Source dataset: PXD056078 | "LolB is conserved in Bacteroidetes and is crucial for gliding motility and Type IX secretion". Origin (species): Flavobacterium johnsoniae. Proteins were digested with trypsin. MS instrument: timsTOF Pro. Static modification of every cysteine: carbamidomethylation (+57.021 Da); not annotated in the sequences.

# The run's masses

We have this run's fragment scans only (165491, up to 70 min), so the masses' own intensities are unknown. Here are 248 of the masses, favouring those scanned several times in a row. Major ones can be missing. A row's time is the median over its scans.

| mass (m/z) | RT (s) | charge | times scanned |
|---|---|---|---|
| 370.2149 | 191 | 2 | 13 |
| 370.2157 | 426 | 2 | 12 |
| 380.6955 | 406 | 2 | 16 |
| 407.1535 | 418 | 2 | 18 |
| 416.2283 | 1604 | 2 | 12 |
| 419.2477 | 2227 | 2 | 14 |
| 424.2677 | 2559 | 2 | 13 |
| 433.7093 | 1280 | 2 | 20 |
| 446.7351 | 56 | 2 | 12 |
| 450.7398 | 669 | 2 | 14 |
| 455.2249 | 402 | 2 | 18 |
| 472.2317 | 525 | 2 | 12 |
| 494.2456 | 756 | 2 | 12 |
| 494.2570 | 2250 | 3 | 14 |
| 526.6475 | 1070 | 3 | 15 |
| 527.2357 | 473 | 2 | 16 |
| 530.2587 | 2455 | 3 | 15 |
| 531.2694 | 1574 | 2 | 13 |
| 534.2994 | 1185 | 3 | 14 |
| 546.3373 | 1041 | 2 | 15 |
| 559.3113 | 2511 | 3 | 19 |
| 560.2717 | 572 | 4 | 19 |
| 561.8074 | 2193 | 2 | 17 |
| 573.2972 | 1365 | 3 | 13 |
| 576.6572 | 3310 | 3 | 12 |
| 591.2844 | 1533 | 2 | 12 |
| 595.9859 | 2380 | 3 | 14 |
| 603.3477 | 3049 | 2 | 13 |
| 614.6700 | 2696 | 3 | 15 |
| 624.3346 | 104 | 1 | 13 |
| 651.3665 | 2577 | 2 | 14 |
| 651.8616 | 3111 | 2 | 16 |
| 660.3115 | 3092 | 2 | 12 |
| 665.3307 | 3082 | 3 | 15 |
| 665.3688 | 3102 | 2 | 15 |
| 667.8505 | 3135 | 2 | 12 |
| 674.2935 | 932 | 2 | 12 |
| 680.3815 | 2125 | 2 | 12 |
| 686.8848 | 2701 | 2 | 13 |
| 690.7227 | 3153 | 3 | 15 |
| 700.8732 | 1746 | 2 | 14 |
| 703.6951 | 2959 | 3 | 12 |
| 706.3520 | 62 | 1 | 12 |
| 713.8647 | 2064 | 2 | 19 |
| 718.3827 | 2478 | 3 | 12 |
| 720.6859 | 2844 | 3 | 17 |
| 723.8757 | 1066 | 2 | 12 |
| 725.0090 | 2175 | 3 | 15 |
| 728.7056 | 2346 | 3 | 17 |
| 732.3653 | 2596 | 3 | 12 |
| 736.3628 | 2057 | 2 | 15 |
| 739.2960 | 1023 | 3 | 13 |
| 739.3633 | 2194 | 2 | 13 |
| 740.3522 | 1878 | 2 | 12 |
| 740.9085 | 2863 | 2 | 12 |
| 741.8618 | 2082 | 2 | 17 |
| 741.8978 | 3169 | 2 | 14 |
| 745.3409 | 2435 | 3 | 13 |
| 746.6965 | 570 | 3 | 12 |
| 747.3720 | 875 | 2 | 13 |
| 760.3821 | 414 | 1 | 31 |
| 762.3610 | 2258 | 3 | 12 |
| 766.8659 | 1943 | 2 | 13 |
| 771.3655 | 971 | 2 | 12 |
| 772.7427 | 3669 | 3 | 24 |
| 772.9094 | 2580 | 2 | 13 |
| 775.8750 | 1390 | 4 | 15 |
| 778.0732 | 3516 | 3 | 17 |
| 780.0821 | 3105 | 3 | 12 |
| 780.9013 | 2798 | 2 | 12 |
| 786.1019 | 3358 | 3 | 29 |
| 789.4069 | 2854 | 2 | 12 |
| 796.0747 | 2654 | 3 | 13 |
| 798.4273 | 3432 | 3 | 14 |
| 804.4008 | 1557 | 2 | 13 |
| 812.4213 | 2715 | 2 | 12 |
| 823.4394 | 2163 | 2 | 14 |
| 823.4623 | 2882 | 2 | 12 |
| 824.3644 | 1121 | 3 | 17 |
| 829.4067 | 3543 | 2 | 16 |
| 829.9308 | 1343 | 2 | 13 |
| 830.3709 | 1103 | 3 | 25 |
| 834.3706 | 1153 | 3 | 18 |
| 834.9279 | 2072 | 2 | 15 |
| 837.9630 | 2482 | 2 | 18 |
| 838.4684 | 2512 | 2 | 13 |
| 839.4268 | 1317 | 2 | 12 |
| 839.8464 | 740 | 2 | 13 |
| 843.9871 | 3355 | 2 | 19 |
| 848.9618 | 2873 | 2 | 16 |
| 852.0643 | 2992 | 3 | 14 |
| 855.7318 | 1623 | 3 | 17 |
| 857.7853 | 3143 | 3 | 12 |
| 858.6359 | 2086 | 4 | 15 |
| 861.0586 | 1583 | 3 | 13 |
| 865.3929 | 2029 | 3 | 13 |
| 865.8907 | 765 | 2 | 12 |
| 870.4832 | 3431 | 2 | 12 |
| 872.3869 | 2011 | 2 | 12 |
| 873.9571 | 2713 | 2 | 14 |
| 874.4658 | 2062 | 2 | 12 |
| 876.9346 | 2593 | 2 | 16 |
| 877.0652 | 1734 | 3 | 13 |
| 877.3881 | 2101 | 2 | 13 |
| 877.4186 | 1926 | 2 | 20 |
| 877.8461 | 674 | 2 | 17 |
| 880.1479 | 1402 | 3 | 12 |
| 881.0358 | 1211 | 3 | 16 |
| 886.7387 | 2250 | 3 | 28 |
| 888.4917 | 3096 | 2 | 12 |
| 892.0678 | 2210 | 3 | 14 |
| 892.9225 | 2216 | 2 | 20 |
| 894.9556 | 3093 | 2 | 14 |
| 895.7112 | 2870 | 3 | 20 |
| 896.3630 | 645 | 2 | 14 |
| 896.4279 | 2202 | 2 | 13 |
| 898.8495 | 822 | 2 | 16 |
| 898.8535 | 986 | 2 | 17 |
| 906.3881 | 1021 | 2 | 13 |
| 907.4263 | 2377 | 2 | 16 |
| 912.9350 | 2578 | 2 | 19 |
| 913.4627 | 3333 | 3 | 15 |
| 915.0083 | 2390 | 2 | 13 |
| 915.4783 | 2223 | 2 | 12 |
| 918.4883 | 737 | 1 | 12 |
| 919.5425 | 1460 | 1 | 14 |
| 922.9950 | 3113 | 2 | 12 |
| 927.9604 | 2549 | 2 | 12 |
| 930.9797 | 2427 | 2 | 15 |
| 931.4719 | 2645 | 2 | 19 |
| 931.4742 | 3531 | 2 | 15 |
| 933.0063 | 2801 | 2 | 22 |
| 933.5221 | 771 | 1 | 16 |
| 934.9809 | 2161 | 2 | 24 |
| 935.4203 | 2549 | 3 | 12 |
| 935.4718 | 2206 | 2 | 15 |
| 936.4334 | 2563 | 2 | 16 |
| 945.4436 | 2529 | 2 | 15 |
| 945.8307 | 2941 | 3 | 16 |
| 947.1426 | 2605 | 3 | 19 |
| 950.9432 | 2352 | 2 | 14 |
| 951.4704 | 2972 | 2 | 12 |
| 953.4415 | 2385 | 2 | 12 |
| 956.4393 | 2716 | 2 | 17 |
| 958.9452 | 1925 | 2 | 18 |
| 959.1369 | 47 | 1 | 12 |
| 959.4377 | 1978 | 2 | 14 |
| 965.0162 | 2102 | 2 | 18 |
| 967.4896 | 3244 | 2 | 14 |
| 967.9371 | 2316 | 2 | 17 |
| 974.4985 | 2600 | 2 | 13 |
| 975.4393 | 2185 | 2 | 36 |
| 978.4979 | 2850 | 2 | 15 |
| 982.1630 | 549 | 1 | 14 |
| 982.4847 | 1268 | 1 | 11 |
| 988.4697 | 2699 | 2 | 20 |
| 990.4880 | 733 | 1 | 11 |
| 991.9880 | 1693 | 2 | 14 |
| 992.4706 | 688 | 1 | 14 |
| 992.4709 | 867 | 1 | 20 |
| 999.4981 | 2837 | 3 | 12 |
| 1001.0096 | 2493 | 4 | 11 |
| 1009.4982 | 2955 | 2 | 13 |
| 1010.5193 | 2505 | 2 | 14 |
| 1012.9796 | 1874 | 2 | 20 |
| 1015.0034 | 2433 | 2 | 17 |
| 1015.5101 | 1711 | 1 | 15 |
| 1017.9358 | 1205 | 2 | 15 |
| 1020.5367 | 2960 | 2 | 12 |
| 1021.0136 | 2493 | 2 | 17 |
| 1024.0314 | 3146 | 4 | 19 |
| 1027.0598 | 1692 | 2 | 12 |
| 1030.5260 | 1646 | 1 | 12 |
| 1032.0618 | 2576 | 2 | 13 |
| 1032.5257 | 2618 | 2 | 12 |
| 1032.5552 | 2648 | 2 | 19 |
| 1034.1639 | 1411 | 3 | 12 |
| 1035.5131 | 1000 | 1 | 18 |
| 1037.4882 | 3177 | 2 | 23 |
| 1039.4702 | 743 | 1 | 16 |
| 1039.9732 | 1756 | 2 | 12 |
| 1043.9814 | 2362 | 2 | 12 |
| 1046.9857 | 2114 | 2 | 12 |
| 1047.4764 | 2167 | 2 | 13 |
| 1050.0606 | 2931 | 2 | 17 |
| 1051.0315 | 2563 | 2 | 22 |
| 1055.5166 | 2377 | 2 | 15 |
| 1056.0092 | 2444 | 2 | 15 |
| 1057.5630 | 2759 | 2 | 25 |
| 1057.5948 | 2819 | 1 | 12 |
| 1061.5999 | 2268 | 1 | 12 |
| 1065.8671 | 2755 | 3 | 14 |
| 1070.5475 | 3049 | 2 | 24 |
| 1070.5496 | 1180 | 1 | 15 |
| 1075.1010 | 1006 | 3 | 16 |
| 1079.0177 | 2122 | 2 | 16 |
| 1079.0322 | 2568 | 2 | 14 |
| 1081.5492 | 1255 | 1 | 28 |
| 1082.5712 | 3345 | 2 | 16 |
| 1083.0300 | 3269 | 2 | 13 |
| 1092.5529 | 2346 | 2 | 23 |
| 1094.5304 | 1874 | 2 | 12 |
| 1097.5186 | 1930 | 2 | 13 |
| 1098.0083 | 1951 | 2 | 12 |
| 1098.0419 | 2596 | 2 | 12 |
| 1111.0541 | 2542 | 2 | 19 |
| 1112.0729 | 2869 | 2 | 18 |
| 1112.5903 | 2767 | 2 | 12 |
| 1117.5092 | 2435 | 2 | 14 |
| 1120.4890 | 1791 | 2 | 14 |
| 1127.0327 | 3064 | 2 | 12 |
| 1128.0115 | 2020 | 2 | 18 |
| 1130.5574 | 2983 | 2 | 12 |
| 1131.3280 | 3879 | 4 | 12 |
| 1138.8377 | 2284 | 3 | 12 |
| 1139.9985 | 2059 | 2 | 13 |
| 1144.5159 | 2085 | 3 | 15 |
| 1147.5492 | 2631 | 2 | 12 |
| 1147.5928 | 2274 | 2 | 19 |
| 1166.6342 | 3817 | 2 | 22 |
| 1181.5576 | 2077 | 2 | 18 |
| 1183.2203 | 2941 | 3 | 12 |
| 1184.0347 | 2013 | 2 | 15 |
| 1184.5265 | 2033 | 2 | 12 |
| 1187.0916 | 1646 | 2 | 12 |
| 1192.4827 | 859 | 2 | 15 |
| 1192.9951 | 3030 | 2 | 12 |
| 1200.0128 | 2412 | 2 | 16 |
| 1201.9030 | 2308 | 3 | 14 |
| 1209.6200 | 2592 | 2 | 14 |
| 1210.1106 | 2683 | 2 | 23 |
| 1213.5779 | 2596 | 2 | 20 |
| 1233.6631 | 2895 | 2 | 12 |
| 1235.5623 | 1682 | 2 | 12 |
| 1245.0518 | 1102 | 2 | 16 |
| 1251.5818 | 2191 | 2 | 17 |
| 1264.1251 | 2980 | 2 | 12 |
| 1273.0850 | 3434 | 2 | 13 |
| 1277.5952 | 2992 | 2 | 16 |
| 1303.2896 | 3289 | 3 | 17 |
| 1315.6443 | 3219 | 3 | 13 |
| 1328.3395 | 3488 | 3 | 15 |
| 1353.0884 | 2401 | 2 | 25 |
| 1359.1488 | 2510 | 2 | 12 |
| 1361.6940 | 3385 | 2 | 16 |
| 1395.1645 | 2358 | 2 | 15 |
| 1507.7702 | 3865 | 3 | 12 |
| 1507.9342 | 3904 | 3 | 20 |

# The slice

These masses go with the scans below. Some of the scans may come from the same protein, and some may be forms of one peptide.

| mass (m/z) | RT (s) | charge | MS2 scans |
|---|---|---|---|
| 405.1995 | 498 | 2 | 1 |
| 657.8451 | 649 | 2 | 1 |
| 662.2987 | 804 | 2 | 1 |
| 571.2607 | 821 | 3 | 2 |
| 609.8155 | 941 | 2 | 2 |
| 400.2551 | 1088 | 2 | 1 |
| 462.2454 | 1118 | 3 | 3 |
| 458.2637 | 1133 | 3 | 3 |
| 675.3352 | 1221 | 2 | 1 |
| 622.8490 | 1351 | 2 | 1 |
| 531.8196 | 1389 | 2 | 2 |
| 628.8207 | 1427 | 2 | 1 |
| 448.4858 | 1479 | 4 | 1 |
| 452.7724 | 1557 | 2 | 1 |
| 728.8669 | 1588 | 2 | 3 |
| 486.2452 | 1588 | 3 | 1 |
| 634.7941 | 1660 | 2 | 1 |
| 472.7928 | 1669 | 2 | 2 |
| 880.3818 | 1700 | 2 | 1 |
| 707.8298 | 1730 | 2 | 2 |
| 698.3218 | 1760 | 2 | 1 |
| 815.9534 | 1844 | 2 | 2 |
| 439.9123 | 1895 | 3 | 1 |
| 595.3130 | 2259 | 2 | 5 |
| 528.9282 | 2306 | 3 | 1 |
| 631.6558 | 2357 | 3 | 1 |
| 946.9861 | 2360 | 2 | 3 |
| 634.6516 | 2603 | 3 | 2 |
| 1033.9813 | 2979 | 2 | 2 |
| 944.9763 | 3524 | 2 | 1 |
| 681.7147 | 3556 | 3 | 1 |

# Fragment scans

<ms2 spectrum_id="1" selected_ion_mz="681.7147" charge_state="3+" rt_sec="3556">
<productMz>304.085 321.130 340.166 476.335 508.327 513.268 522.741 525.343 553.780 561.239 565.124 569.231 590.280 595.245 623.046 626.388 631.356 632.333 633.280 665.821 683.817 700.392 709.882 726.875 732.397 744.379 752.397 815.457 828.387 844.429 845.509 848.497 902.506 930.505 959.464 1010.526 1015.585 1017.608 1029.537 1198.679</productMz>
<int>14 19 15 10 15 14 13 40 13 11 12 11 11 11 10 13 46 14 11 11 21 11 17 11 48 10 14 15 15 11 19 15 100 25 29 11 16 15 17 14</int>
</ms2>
Explained peaks:
- 631.356: y5
- 732.397: y6
- 902.506: y8
- 1015.585: y9
- 525.343: b5
- 626.388: b6
- 1010.526: b10-H2O
Leading candidate: AIINITGMDVLGLTNQLTR [90%]

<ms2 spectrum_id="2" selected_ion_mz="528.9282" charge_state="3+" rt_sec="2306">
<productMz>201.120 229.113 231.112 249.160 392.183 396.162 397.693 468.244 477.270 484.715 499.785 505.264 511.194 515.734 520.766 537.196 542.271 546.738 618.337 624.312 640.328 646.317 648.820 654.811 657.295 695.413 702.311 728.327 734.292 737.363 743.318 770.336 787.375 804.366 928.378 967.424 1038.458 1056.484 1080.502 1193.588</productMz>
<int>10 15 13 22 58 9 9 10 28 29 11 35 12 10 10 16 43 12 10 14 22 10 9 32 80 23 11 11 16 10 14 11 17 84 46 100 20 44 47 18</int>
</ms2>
Explained peaks:
- 542.271: y5
- 657.295: y6
- 804.366: y7
- 967.424: y8
- 1080.502: y9
- 1193.588: y10
- 654.811: y11++
- 392.183: b3
- 505.264: b4
- 249.160: a2
- 477.270: a4
- 396.162: int. GNHS
Leading candidate: IYDLIYFDGNHSK [99%]

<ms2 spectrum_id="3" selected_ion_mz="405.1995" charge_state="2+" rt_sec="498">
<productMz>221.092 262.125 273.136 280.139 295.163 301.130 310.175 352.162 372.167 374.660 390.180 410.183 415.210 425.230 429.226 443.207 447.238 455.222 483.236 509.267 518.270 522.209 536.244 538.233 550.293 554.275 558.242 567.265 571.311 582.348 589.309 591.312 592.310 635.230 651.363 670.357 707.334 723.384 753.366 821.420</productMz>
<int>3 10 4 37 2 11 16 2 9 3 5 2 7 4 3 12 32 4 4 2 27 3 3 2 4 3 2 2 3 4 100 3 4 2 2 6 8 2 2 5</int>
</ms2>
Explained peaks:
- 310.175: y2
- 447.238: y3
- 518.270: y4
- 589.309: y5
- 295.163: y5++
- 221.092: b2
- 429.226: y3-H2O
- 273.136: int. HY-CO
- 280.139: int. AAH
- 301.130: int. HY
- 372.167: int. AHY
- 443.207: int. YAAH
Leading candidate: GYAAHYK [95%]

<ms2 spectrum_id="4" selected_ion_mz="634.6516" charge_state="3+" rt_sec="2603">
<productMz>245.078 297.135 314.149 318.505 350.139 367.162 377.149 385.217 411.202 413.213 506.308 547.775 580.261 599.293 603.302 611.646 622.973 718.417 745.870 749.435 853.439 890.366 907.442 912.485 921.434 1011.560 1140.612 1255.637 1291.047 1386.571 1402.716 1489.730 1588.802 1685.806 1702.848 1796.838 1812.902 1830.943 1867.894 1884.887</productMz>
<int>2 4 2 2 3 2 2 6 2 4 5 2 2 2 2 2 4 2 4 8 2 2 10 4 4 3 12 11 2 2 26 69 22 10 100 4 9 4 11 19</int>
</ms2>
Explained peaks:
- 506.308: y4
- 749.435: y6
- 912.485: y7
- 1011.560: y8
- 1140.612: y9
- 1255.637: y10
- 1402.716: y11
- 1489.730: y12
- 1588.802: y13
- 1702.848: y14
- 314.149: b3
- 413.213: b4
- 1685.806: y14-NH3
- 1812.902: y15-H2O
- 907.442: y15-NH3++
- 385.217: a4
- 245.078: int. DE
Leading candidate: AQNVSFDEVYDKFALR [99%]

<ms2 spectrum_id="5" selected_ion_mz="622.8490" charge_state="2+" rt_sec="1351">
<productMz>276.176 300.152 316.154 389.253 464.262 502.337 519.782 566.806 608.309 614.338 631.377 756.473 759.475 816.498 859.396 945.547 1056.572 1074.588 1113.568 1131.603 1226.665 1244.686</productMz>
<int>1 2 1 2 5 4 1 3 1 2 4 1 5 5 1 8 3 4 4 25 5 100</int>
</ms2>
Explained peaks:
- 389.253: y3
- 502.337: y4
- 631.377: y5
- 759.475: y6
- 816.498: y7
- 945.547: y8
- 1074.588: y9
- 1131.603: y10
- 300.152: b3
- 464.262: y8-H2O++
- 1056.572: y9-H2O
- 614.338: prec-NH3++
- 1244.686: prec
Leading candidate: IGEEGKELLTR [99%]

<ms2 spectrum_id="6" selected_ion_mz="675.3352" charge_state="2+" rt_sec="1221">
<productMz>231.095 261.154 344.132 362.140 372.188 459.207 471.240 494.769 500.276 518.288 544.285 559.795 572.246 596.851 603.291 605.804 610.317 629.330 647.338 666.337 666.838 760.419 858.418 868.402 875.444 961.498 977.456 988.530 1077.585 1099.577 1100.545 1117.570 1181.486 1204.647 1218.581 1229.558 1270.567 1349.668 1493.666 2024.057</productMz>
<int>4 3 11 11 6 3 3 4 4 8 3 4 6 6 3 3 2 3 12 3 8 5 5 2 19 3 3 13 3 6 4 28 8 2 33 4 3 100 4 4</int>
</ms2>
Explained peaks:
- 261.154: y2
- 518.288: y4
- 647.338: y5
- 760.419: y6
- 875.444: y7
- 988.530: y8
- 494.769: y8++
- 1117.570: y9
- 362.140: b3
- 372.188: y3-H2O
- 500.276: y4-H2O
- 629.330: y5-H2O
- 858.418: y7-NH3
- 1100.545: y9-NH3
- 344.132: b3-H2O
- 572.246: b5-H2O
- 666.337: prec-H2O++
- 1349.668: prec
- 231.095: int. TE
- 459.207: int. TEID
Leading candidate: MTEIDIEKENK [99%]

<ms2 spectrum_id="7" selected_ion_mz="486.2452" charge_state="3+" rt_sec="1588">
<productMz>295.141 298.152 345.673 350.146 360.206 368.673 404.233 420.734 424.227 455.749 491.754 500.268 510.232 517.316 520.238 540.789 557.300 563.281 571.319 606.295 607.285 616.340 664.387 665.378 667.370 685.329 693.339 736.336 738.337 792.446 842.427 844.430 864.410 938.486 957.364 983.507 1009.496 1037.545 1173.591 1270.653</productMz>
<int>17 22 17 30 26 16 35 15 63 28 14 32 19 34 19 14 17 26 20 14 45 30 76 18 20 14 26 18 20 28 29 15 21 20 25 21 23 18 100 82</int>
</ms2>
Explained peaks:
- 404.233: y3
- 517.316: y4
- 664.387: y5
- 1173.591: y9
- 1270.653: y10
- 424.227: y10+++
- 693.339: y11++
- 350.146: int. DPH
- 510.232: int. HDEK
- 520.238: int. DEKF
- 607.285: int. PHDEK
Leading candidate: ADPHDEKFIAWK [99%]

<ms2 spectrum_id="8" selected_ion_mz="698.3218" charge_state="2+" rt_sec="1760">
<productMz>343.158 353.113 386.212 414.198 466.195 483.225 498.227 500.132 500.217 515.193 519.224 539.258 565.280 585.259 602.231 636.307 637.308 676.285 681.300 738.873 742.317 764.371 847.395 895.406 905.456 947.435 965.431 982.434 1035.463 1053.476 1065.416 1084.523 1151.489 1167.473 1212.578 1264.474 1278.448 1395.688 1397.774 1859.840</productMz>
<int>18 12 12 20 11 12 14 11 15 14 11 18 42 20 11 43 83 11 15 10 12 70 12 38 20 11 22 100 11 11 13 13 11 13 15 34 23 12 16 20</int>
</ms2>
Explained peaks:
- 565.280: y4
- 636.307: y5
- 764.371: y6
- 895.406: y7
- 982.434: y8
- 1053.476: y9
- 343.158: b3
- 414.198: b4
- 965.431: y8-NH3
- 1035.463: y9-H2O
- 483.225: b5-H2O
- 742.317: b7-H2O
Leading candidate: DLNASMQAENFR [99%]

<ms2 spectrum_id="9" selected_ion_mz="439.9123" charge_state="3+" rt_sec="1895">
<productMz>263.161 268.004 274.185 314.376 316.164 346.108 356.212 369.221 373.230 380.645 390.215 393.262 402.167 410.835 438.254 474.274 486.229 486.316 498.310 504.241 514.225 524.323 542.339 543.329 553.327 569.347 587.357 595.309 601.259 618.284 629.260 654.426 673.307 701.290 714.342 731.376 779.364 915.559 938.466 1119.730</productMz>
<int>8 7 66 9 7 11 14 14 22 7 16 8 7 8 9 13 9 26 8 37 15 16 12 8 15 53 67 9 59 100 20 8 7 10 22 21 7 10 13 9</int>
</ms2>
Explained peaks:
- 274.185: y2
- 504.241: y4
- 618.284: y5
- 731.376: y6
- 595.309: y10++
- 373.230: b3
- 486.316: b4
- 587.357: b5
- 486.229: y4-H2O
- 601.259: y5-NH3
- 714.342: y6-NH3
- 569.347: b5-H2O
Leading candidate: KMILTLNDDVR [99%]

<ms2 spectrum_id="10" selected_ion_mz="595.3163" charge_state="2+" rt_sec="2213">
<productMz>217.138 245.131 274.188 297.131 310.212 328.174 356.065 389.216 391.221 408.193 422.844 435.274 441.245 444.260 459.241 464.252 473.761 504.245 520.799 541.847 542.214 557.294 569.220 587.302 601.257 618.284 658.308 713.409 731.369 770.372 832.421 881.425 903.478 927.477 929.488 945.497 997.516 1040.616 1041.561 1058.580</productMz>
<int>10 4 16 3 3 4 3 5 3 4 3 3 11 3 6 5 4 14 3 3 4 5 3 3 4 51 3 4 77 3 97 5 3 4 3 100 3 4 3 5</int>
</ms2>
Compared with scan 9, the neutral mass is about 128.10 Da lighter. Recurring here: that scan's y2, y4, y5 and y6. Shifted by that mass: that scan's b3 to 245.131 (b2 here).
Explained peaks:
- 274.188: y2
- 389.216: y3
- 504.245: y4
- 618.284: y5
- 731.369: y6
- 832.421: y7
- 945.497: y8
- 1058.580: y9
- 245.131: b2
- 601.257: y5-NH3
- 408.193: y7-NH3++
- 927.477: y8-H2O
- 464.252: y8-H2O++
- 1041.561: y9-NH3
- 520.799: y9-H2O++
- 441.245: b4-H2O
- 997.516: b9-H2O
- 217.138: a2
Leading candidate: MILTLNDDVR [99%]

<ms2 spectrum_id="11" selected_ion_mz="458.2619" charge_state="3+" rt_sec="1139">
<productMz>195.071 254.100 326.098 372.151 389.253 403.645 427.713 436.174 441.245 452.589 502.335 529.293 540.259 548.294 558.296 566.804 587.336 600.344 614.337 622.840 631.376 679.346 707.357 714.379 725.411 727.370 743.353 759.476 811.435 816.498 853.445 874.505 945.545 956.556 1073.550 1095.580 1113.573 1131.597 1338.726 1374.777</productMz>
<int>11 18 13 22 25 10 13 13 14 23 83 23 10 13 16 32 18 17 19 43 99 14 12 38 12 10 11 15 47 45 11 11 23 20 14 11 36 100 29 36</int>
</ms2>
Relative to scan 5, the neutral mass is about 128.08 Da heavier. Shared peaks include that scan's y3, y4, y5, y6, y7, y8 and y10.
Explained peaks:
- 389.253: y3
- 502.335: y4
- 631.376: y5
- 759.476: y6
- 816.498: y7
- 945.545: y8
- 1131.597: y10
- 622.840: y11++
- 1113.573: y10-H2O
- 614.337: y11-NH3++
- 540.259: b5-NH3
- 853.445: b8-H2O
- 427.713: b8-NH3++
- 452.589: prec-NH3+++
Leading candidate: KIGEEGKELLTR [99%]

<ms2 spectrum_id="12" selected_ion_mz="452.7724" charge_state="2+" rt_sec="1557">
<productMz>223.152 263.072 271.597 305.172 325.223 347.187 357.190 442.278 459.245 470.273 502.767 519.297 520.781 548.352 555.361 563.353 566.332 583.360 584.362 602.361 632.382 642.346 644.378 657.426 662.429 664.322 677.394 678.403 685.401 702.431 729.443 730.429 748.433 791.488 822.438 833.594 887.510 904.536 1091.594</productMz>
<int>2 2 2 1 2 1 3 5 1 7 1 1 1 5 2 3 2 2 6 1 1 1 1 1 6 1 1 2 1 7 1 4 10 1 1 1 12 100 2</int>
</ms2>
Explained peaks:
- 548.352: y4
- 677.394: y5
- 748.433: y6
- 357.190: b3
- 470.273: b4
- 583.360: b5
- 730.429: b6
- 566.332: b5-NH3
- 442.278: a4
- 555.361: a5
- 702.431: a6
- 904.536: prec
Leading candidate: RAELLFR [99%]

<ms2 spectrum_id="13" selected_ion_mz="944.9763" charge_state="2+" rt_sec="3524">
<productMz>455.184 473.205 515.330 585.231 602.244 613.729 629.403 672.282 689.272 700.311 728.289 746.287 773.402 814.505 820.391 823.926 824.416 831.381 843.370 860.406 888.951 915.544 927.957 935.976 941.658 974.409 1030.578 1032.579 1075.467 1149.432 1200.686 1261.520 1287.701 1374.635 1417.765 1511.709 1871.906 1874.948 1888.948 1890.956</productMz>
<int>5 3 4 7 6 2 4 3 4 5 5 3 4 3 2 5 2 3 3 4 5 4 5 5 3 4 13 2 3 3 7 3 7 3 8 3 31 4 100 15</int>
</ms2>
Explained peaks:
- 515.330: y4
- 814.505: y6
- 915.544: y7
- 1030.578: y8
- 1200.686: y10
- 1287.701: y11
- 773.402: y13++
- 823.926: y14++
- 473.205: b5
- 602.244: b6
- 689.272: b7
- 746.287: b8
- 974.409: b10
- 1075.467: b11
- 1261.520: b12
- 1374.635: b13
- 455.184: b5-H2O
- 728.289: b8-H2O
- 935.976: prec-H2O++
- 1888.948: prec
Leading candidate: NGATEESGLDTWLNLLR [99%]

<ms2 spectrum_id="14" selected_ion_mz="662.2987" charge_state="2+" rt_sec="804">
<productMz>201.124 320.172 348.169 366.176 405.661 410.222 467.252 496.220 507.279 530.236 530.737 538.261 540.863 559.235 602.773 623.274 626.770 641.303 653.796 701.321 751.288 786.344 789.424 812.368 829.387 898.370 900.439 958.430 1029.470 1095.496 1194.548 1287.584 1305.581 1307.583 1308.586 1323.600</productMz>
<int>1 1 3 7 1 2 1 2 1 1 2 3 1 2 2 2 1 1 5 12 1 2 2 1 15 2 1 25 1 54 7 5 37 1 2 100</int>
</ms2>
Explained peaks:
- 538.261: y4
- 701.321: y5
- 829.387: y6
- 958.430: y7
- 1095.496: y8
- 1194.548: y9
- 366.176: b3
- 623.274: b5
- 786.344: b6
- 812.368: y6-NH3
- 348.169: b3-H2O
- 898.370: b7-NH3
- 201.124: a2
- 653.796: prec-NH3++
- 1323.600: prec
Leading candidate: EVHEQYEYAR [99%]

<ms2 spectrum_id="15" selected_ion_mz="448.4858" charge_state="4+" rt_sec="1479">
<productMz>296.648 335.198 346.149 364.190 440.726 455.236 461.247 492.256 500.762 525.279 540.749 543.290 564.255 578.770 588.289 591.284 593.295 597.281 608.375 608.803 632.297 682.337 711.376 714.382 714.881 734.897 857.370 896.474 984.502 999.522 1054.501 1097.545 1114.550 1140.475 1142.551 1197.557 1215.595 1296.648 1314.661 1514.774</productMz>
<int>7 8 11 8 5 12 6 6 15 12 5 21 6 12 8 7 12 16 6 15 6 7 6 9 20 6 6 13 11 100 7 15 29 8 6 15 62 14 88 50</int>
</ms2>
Explained peaks:
- 543.290: y5
- 999.522: y8
- 1114.550: y9
- 1215.595: y10
- 1314.661: y11
- 714.382: y12++
- 1514.774: y13
- 364.190: b3
- 525.279: y5-H2O
- 1296.648: y11-H2O
Leading candidate: IYSIVTDHYRPSPSR [99%]

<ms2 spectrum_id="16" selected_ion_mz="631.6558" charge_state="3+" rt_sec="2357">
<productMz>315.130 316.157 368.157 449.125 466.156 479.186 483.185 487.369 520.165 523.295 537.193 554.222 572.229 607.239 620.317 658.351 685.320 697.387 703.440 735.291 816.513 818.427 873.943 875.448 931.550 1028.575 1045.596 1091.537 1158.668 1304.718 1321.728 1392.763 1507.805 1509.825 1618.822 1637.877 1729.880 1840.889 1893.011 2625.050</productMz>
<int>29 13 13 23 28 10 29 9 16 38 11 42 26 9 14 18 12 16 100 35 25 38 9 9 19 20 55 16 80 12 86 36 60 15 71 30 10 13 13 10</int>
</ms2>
Explained peaks:
- 487.369: y4
- 703.440: y6
- 816.513: y7
- 931.550: y8
- 1045.596: y9
- 523.295: y9++
- 1158.668: y10
- 1321.728: y11
- 1392.763: y12
- 1507.805: y13
- 818.427: y14++
- 572.229: b5
- 735.291: b6
- 873.943: b15++
- 1028.575: y9-NH3
- 1304.718: y11-NH3
- 1618.822: y14-NH3
- 368.157: b3-H2O
- 483.185: b4-H2O
- 554.222: b5-H2O
- 315.130: int. QDA
Leading candidate: EQQDAYINDISEVIKK [99%]

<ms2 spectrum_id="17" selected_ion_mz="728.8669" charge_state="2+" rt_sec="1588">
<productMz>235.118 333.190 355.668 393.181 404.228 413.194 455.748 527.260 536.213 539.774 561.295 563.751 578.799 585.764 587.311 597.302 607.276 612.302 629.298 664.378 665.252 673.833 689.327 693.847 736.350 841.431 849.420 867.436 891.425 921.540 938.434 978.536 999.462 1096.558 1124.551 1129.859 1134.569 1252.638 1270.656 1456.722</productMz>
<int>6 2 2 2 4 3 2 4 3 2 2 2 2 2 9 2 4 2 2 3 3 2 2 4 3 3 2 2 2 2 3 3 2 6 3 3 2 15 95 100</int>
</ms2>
The same neutral mass as scan 7, in a different charge state and at about the same time. Shared peaks include scan 7's y3, y5 and y10.
Explained peaks:
- 333.190: y2
- 404.228: y3
- 664.378: y5
- 587.311: y9++
- 1270.656: y10
- 536.213: b5
- 665.252: b6
- 527.260: b9++
- 1124.551: b10
- 578.799: y9-NH3++
- 1252.638: y10-H2O
- 1456.722: prec
- 235.118: int. PH
Leading candidate: ADPHDEKFIAWK [99%]

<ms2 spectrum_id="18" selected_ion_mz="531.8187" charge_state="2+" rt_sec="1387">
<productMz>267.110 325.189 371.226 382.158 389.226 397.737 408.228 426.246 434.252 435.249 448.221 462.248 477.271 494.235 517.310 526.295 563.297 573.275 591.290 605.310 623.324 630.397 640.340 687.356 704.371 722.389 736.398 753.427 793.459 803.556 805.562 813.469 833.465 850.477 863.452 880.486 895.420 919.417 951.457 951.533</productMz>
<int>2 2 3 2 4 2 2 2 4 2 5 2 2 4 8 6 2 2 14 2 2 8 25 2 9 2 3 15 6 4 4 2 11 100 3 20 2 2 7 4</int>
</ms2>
Explained peaks:
- 526.295: y4
- 640.340: y5
- 753.427: y6
- 850.477: y7
- 371.226: y3-H2O
- 623.324: y5-NH3
- 736.398: y6-NH3
- 833.465: y7-NH3
- 267.110: int. HE
- 325.189: int. PLN
- 462.248: int. PLNH
- 494.235: int. LNHE
- 591.290: int. PLNHE
- 704.371: int. PLNHEL
Leading candidate: LVPLNHELK [99%]
Probably co-isolated: LASYLDKVR, charge 2, m/z 532.81; its peaks: y4 517.310, y5 630.397, y6 793.459, y7 880.486

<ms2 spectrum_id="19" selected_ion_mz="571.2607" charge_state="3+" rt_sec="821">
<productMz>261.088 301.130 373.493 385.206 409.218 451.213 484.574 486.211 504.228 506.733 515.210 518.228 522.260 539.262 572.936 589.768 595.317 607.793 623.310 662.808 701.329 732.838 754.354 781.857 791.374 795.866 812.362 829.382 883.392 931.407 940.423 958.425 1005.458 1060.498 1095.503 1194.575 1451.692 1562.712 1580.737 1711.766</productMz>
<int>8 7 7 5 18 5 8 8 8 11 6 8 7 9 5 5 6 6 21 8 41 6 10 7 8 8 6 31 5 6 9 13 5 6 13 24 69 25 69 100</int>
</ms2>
Compared with scan 14, the neutral mass is about 388.18 Da heavier. The peaks in common include that scan's y5, y6, y7 and y8. Shifted by that mass: scan 14's b3 to 754.354 (b6 here).
Explained peaks:
- 409.218: y3
- 701.329: y5
- 829.382: y6
- 958.425: y7
- 1095.503: y8
- 1451.692: y11
- 1580.737: y12
- 261.088: b2
- 518.228: b4
- 754.354: b6
- 883.392: b7
- 812.362: y6-NH3
- 940.423: y7-H2O
- 1562.712: y12-H2O
- 781.857: y12-H2O++
- 1711.766: prec
Leading candidate: MEKEVHEQYEYAR [99%]

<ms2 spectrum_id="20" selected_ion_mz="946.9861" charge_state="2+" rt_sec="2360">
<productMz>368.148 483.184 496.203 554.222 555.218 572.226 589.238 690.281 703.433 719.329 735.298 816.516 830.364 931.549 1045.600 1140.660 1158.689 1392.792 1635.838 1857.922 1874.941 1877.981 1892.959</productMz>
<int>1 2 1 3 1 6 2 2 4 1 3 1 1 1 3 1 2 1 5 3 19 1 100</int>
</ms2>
The same neutral mass as scan 16, at another charge and at about the same time. The peaks in common include scan 16's b5, b6, y6, y7, y8, y9, y10 and y12.
Explained peaks:
- 703.433: y6
- 816.516: y7
- 931.549: y8
- 1045.600: y9
- 1158.689: y10
- 1392.792: y12
- 1635.838: y14
- 572.226: b5
- 735.298: b6
- 1140.660: y10-H2O
- 483.184: b4-H2O
- 554.222: b5-H2O
- 830.364: b7-H2O
- 1892.959: prec
Leading candidate: EQQDAYINDISEVIKK [99%]

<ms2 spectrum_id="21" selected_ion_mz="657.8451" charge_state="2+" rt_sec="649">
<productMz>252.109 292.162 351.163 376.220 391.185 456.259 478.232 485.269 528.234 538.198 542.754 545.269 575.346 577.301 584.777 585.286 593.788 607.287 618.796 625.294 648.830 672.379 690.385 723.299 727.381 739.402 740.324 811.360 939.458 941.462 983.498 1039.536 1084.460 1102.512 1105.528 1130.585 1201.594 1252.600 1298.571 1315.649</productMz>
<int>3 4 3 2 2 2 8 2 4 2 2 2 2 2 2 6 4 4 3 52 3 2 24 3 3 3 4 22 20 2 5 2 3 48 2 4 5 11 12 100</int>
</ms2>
Explained peaks:
- 391.185: y3
- 528.234: y4
- 625.294: y5
- 740.324: y6
- 811.360: y7
- 939.458: y8
- 1102.512: y9
- 1201.594: y10
- 376.220: b3
- 575.346: b5
- 690.385: b6
- 1039.536: b9
- 584.777: b10++
- 607.287: y5-H2O
- 723.299: y6-NH3
- 542.754: y9-H2O++
- 672.379: b6-H2O
- 648.830: prec-H2O++
- 478.232: int. YKAD
Leading candidate: IVYKADPHDEK [90%]

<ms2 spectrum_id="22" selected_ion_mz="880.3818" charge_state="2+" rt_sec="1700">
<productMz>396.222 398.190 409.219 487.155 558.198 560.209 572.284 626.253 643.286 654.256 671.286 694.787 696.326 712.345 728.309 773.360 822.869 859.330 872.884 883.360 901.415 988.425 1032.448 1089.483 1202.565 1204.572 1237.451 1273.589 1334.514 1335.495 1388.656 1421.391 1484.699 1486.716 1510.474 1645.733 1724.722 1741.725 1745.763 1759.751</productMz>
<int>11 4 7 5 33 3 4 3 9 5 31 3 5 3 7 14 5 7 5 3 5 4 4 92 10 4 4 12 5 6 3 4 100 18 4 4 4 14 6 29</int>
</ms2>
Explained peaks:
- 409.219: y3
- 572.284: y4
- 773.360: y6
- 901.415: y7
- 1032.448: y8
- 1089.483: y9
- 1202.565: y10
- 1273.589: y11
- 1484.699: y13
- 822.869: y14++
- 487.155: b4
- 558.198: b5
- 671.286: b6
- 728.309: b7
- 859.330: b8
- 654.256: b6-NH3
- 1334.514: b12-NH3
- 643.286: a6
- 1759.751: prec
- 396.222: int. PNAI
Leading candidate: DCPNAIGMQSNYAYR [99%]

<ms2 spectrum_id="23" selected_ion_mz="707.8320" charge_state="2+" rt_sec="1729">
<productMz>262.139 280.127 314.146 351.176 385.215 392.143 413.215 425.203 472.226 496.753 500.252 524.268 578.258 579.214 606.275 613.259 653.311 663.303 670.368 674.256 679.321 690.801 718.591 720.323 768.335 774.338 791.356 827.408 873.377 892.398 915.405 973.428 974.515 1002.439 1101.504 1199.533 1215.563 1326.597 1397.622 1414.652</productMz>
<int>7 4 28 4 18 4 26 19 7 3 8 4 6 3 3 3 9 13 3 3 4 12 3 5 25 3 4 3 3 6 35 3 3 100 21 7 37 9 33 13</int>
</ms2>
Relative to scan 4, this peptide measures about 487.28 Da lighter. Shared peaks include that scan's b3 and b4. Moved by the same mass: that scan's y7 to 425.203 (y3 here), y8 to 524.268 (y4 here), y12 to 1002.439 (y8 here), y13 to 1101.504 (y9 here), y14 to 1215.563 (y10 here).
Explained peaks:
- 262.139: y2
- 425.203: y3
- 524.268: y4
- 653.311: y5
- 768.335: y6
- 915.405: y7
- 1002.439: y8
- 1101.504: y9
- 1215.563: y10
- 314.146: b3
- 413.215: b4
- 500.252: b5
- 1326.597: y11-NH3
- 663.303: y11-H2O++
- 873.377: b8-H2O
- 973.428: b9-NH3
- 1414.652: prec
- 392.143: int. FDE
Leading candidate: AQNVSFDEVYDK [99%]

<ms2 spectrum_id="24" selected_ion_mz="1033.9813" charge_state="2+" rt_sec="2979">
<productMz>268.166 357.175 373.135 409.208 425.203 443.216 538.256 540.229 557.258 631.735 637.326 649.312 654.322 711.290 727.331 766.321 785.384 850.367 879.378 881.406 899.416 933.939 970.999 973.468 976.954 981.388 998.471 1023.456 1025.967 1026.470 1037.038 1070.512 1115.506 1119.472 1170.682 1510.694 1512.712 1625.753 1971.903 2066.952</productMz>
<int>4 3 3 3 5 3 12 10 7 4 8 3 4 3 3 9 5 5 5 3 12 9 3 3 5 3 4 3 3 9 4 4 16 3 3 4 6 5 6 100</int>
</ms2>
Explained peaks:
- 409.208: y3
- 538.256: y4
- 637.326: y5
- 899.416: y7
- 998.471: y8
- 1510.694: y13
- 933.939: y16++
- 443.216: b4
- 557.258: b5
- 654.322: b6
- 881.406: y7-H2O
- 425.203: b4-H2O
- 540.229: b5-NH3
- 766.321: b7-NH3
- 1512.712: b14-NH3
- 2066.952: prec
- 357.175: int. LEN
Leading candidate: EALENPETNAVDFVEDFK [99%]

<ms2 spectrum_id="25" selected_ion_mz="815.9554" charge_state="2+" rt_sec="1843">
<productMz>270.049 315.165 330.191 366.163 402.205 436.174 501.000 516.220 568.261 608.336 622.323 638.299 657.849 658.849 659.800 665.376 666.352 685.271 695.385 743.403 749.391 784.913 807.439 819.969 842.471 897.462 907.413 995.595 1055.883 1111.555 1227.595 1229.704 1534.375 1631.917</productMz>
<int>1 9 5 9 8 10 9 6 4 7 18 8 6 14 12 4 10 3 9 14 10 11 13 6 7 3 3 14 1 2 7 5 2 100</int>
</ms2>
Explained peaks:
- 995.595: y9
- 1229.704: y11
- 402.205: b4
- 749.391: b7
- 622.323: b11++
- 657.849: b12++
- 743.403: y14-NH3++
- 807.439: prec-NH3++
Leading candidate: KSGEAYIFHPIAVAK [90%]

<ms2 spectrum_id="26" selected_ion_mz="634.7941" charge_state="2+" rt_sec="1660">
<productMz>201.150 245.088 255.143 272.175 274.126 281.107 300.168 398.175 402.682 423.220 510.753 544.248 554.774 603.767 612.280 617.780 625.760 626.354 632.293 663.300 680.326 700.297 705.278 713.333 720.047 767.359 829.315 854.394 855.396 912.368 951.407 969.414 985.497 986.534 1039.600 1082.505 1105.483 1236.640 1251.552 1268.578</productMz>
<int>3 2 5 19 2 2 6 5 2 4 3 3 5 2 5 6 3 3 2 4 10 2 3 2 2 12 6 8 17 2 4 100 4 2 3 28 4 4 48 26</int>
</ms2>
Explained peaks:
- 423.220: y3
- 680.326: y5
- 767.359: y6
- 854.394: y7
- 969.414: y8
- 1082.505: y9
- 300.168: b2
- 663.300: y5-NH3
- 951.407: y8-H2O
- 700.297: b6-NH3
- 272.175: a2
- 1268.578: prec
Leading candidate: WIDSSQEEFK [99%]

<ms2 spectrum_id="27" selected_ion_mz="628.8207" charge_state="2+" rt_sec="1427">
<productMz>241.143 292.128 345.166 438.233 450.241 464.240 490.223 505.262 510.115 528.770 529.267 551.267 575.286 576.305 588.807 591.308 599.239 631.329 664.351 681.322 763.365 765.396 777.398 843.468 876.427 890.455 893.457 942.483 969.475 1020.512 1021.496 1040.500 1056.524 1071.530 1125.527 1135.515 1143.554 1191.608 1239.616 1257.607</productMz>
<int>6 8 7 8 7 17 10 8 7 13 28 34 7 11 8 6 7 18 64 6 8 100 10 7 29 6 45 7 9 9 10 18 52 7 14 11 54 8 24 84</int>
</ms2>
Explained peaks:
- 464.240: y4
- 551.267: y5
- 664.351: y6
- 765.396: y7
- 893.457: y8
- 1056.524: y9
- 528.770: y9++
- 1143.554: y10
- 876.427: y8-NH3
- 438.233: y8-H2O++
- 575.286: b5-H2O
- 292.128: int. YQ
Leading candidate: ISYQTLSTTDK [99%]

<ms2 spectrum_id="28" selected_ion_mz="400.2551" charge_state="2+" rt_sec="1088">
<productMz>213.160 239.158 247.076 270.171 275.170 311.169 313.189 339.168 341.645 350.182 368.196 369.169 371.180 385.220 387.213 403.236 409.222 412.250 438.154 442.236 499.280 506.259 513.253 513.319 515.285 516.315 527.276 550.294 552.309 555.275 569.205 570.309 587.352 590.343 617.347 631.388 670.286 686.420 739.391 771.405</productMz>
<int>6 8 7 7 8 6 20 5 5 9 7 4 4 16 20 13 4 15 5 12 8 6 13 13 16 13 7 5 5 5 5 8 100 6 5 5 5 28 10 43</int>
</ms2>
Explained peaks:
- 275.170: y2
- 516.315: y4
- 587.352: y5
- 686.420: y6
- 213.160: b2
- 385.220: y3-H2O
- 313.189: int. ALQ
Leading candidate: LVALQQK [98%]

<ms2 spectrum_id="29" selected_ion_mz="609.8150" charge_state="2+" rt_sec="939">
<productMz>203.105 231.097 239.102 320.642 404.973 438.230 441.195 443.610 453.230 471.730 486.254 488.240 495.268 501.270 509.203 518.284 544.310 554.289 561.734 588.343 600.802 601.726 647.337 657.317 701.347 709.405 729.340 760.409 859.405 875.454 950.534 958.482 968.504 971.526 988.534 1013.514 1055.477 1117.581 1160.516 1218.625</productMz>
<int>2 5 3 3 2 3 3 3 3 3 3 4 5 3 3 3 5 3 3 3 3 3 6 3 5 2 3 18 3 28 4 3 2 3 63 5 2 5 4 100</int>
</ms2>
Against scan 6, this peptide measures about 131.04 Da lighter. The peaks in common include that scan's y4, y5, y6, y7, y8 and y9. Shifted by that mass: scan 6's b3 to 231.097 (b2 here).
Explained peaks:
- 518.284: y4
- 647.337: y5
- 760.409: y6
- 875.454: y7
- 438.230: y7++
- 988.534: y8
- 1117.581: y9
- 231.097: b2
- 701.347: b6
- 958.482: b8
- 501.270: y4-NH3
- 486.254: y8-NH3++
- 441.195: b4-H2O
- 554.289: b5-H2O
- 1055.477: b9-NH3
- 203.105: a2
- 600.802: prec-H2O++
- 1218.625: prec
Leading candidate: TEIDIEKENK [99%]

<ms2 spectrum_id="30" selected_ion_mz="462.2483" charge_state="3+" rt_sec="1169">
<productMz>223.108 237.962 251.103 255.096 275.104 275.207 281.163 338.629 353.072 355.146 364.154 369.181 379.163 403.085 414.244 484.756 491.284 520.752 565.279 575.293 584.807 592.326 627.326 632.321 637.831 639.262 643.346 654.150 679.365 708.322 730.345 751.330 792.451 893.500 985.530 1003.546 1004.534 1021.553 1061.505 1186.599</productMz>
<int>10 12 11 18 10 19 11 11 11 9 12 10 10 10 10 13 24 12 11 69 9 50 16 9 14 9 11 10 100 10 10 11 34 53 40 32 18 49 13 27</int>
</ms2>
Relative to scan 27, this peptide measures about 128.10 Da heavier. Moved by the same mass: scan 27's y4 to 592.326 (y5 here), y5 to 679.365 (y6 here), y6 to 792.451 (y7 here), y7 to 893.500 (y8 here), y8 to 1021.553 (y9 here).
Explained peaks:
- 275.207: y2
- 491.284: y4
- 592.326: y5
- 679.365: y6
- 792.451: y7
- 893.500: y8
- 1021.553: y9
- 1003.546: y9-H2O
- 1004.534: y9-NH3
- 627.326: y11-H2O++
- 575.293: b5-H2O
- 223.108: int. SY-CO
- 251.103: int. SY
- 379.163: int. SYQ
Leading candidate: ISYQTLSTTDKK [99%]

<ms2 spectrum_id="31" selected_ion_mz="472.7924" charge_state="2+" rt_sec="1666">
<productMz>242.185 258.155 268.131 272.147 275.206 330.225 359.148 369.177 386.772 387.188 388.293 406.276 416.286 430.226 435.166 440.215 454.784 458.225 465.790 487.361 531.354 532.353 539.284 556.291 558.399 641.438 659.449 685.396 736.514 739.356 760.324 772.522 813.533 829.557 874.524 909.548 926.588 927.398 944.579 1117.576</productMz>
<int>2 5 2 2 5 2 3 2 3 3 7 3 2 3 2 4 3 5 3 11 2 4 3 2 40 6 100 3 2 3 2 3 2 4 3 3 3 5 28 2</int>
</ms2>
Explained peaks: none
Leading candidate: none found

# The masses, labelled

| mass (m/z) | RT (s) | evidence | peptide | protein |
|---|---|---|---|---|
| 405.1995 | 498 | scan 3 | GYAAHYK | GTP pyrophosphokinase (A0A1M5PTW2) |
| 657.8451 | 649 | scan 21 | IVYKADPHDEK | GTP pyrophosphokinase (A0A1M5PTW2) |
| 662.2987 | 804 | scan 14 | EVHEQYEYAR | 2TM domain-containing protein (A0A1M6QVA5) |
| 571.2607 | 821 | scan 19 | MEKEVHEQYEYAR | 2TM domain-containing protein (A0A1M6QVA5) |
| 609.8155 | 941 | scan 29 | TEIDIEKENK | GTP pyrophosphokinase (A0A1M5PTW2) |
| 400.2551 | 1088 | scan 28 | LVALQQK | 2TM domain-containing protein (A0A1M6QVA5) |
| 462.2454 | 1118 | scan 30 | ISYQTLSTTDKK | GTP pyrophosphokinase (A0A1M5PTW2) |
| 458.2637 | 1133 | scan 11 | KIGEEGKELLTR | GTP pyrophosphokinase (A0A1M5PTW2) |
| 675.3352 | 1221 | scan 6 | MTEIDIEKENK | GTP pyrophosphokinase (A0A1M5PTW2) |
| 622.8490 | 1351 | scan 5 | IGEEGKELLTR | GTP pyrophosphokinase (A0A1M5PTW2) |
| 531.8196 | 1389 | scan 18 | LVPLNHELK | GTP pyrophosphokinase (A0A1M5PTW2) |
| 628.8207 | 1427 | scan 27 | ISYQTLSTTDK | GTP pyrophosphokinase (A0A1M5PTW2) |
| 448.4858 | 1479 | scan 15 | IYSIVTDHYRPSPSR | GTP pyrophosphokinase (A0A1M5PTW2) |
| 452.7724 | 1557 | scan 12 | RAELLFR | O-methyltransferase-like protein (A5F9X0) |
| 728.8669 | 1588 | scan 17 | ADPHDEKFIAWK | GTP pyrophosphokinase (A0A1M5PTW2) |
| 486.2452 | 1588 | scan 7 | ADPHDEKFIAWK | GTP pyrophosphokinase (A0A1M5PTW2) |
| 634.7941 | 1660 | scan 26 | WIDSSQEEFK | GTP pyrophosphokinase (A0A1M5PTW2) |
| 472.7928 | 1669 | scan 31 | not assigned | - |
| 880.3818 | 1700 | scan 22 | DCPNAIGMQSNYAYR | GTP pyrophosphokinase (A0A1M5PTW2) |
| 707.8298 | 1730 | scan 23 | AQNVSFDEVYDK | GTP pyrophosphokinase (A0A1M5PTW2) |
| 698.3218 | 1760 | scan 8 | DLNASMQAENFR | GTP pyrophosphokinase (A0A1M5PTW2) |
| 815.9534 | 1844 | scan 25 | KSGEAYIFHPIAVAK | GTP pyrophosphokinase (A0A1M5PTW2) |
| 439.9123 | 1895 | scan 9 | KMILTLNDDVR | GTP pyrophosphokinase (A0A1M5PTW2) |
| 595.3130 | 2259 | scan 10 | MILTLNDDVR | GTP pyrophosphokinase (A0A1M5PTW2) |
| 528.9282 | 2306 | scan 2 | IYDLIYFDGNHSK | O-methyltransferase-like protein (A5F9X0) |
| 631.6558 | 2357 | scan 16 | EQQDAYINDISEVIKK | GTP pyrophosphokinase (A0A1M5PTW2) |
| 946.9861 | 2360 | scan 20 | EQQDAYINDISEVIKK | GTP pyrophosphokinase (A0A1M5PTW2) |
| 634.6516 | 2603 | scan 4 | AQNVSFDEVYDKFALR | GTP pyrophosphokinase (A0A1M5PTW2) |
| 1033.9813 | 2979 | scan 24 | EALENPETNAVDFVEDFK | GTP pyrophosphokinase (A0A1M5PTW2) |
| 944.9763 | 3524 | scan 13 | NGATEESGLDTWLNLLR | GTP pyrophosphokinase (A0A1M5PTW2) |
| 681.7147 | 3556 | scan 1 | AIINITGMDVLGLTNQLTR | GTP pyrophosphokinase (A0A1M5PTW2) |

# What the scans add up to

- Scans 1, 3, 4, 5, 6, 7, 8, 9, 10, 11, 13, 15, 16, 17, 18, 20, 21, 22, 23, 24, 25, 26, 27, 29 and 30: 23 peptides of GTP pyrophosphokinase (SAMN05444388_10639, A0A1M5PTW2). These scans cover residues 1-11, 23-34, 53-67, 123-145, 221-236, 263-309, 353-359, 362-396, 446-454, 496-507, 634-648 and 654-682 of its 740 residues.
- Scans 2 and 12: 2 peptides of O-methyltransferase-like protein (Fjoh_4998, A5F9X0). These scans cover residues 92-98 and 176-188 of its 259 residues.
- Scans 14, 19 and 28: 3 peptides of 2TM domain-containing protein (SAMN05444388_101472, A0A1M6QVA5). These scans cover residues 1-13 and 91-97 of its 114 residues.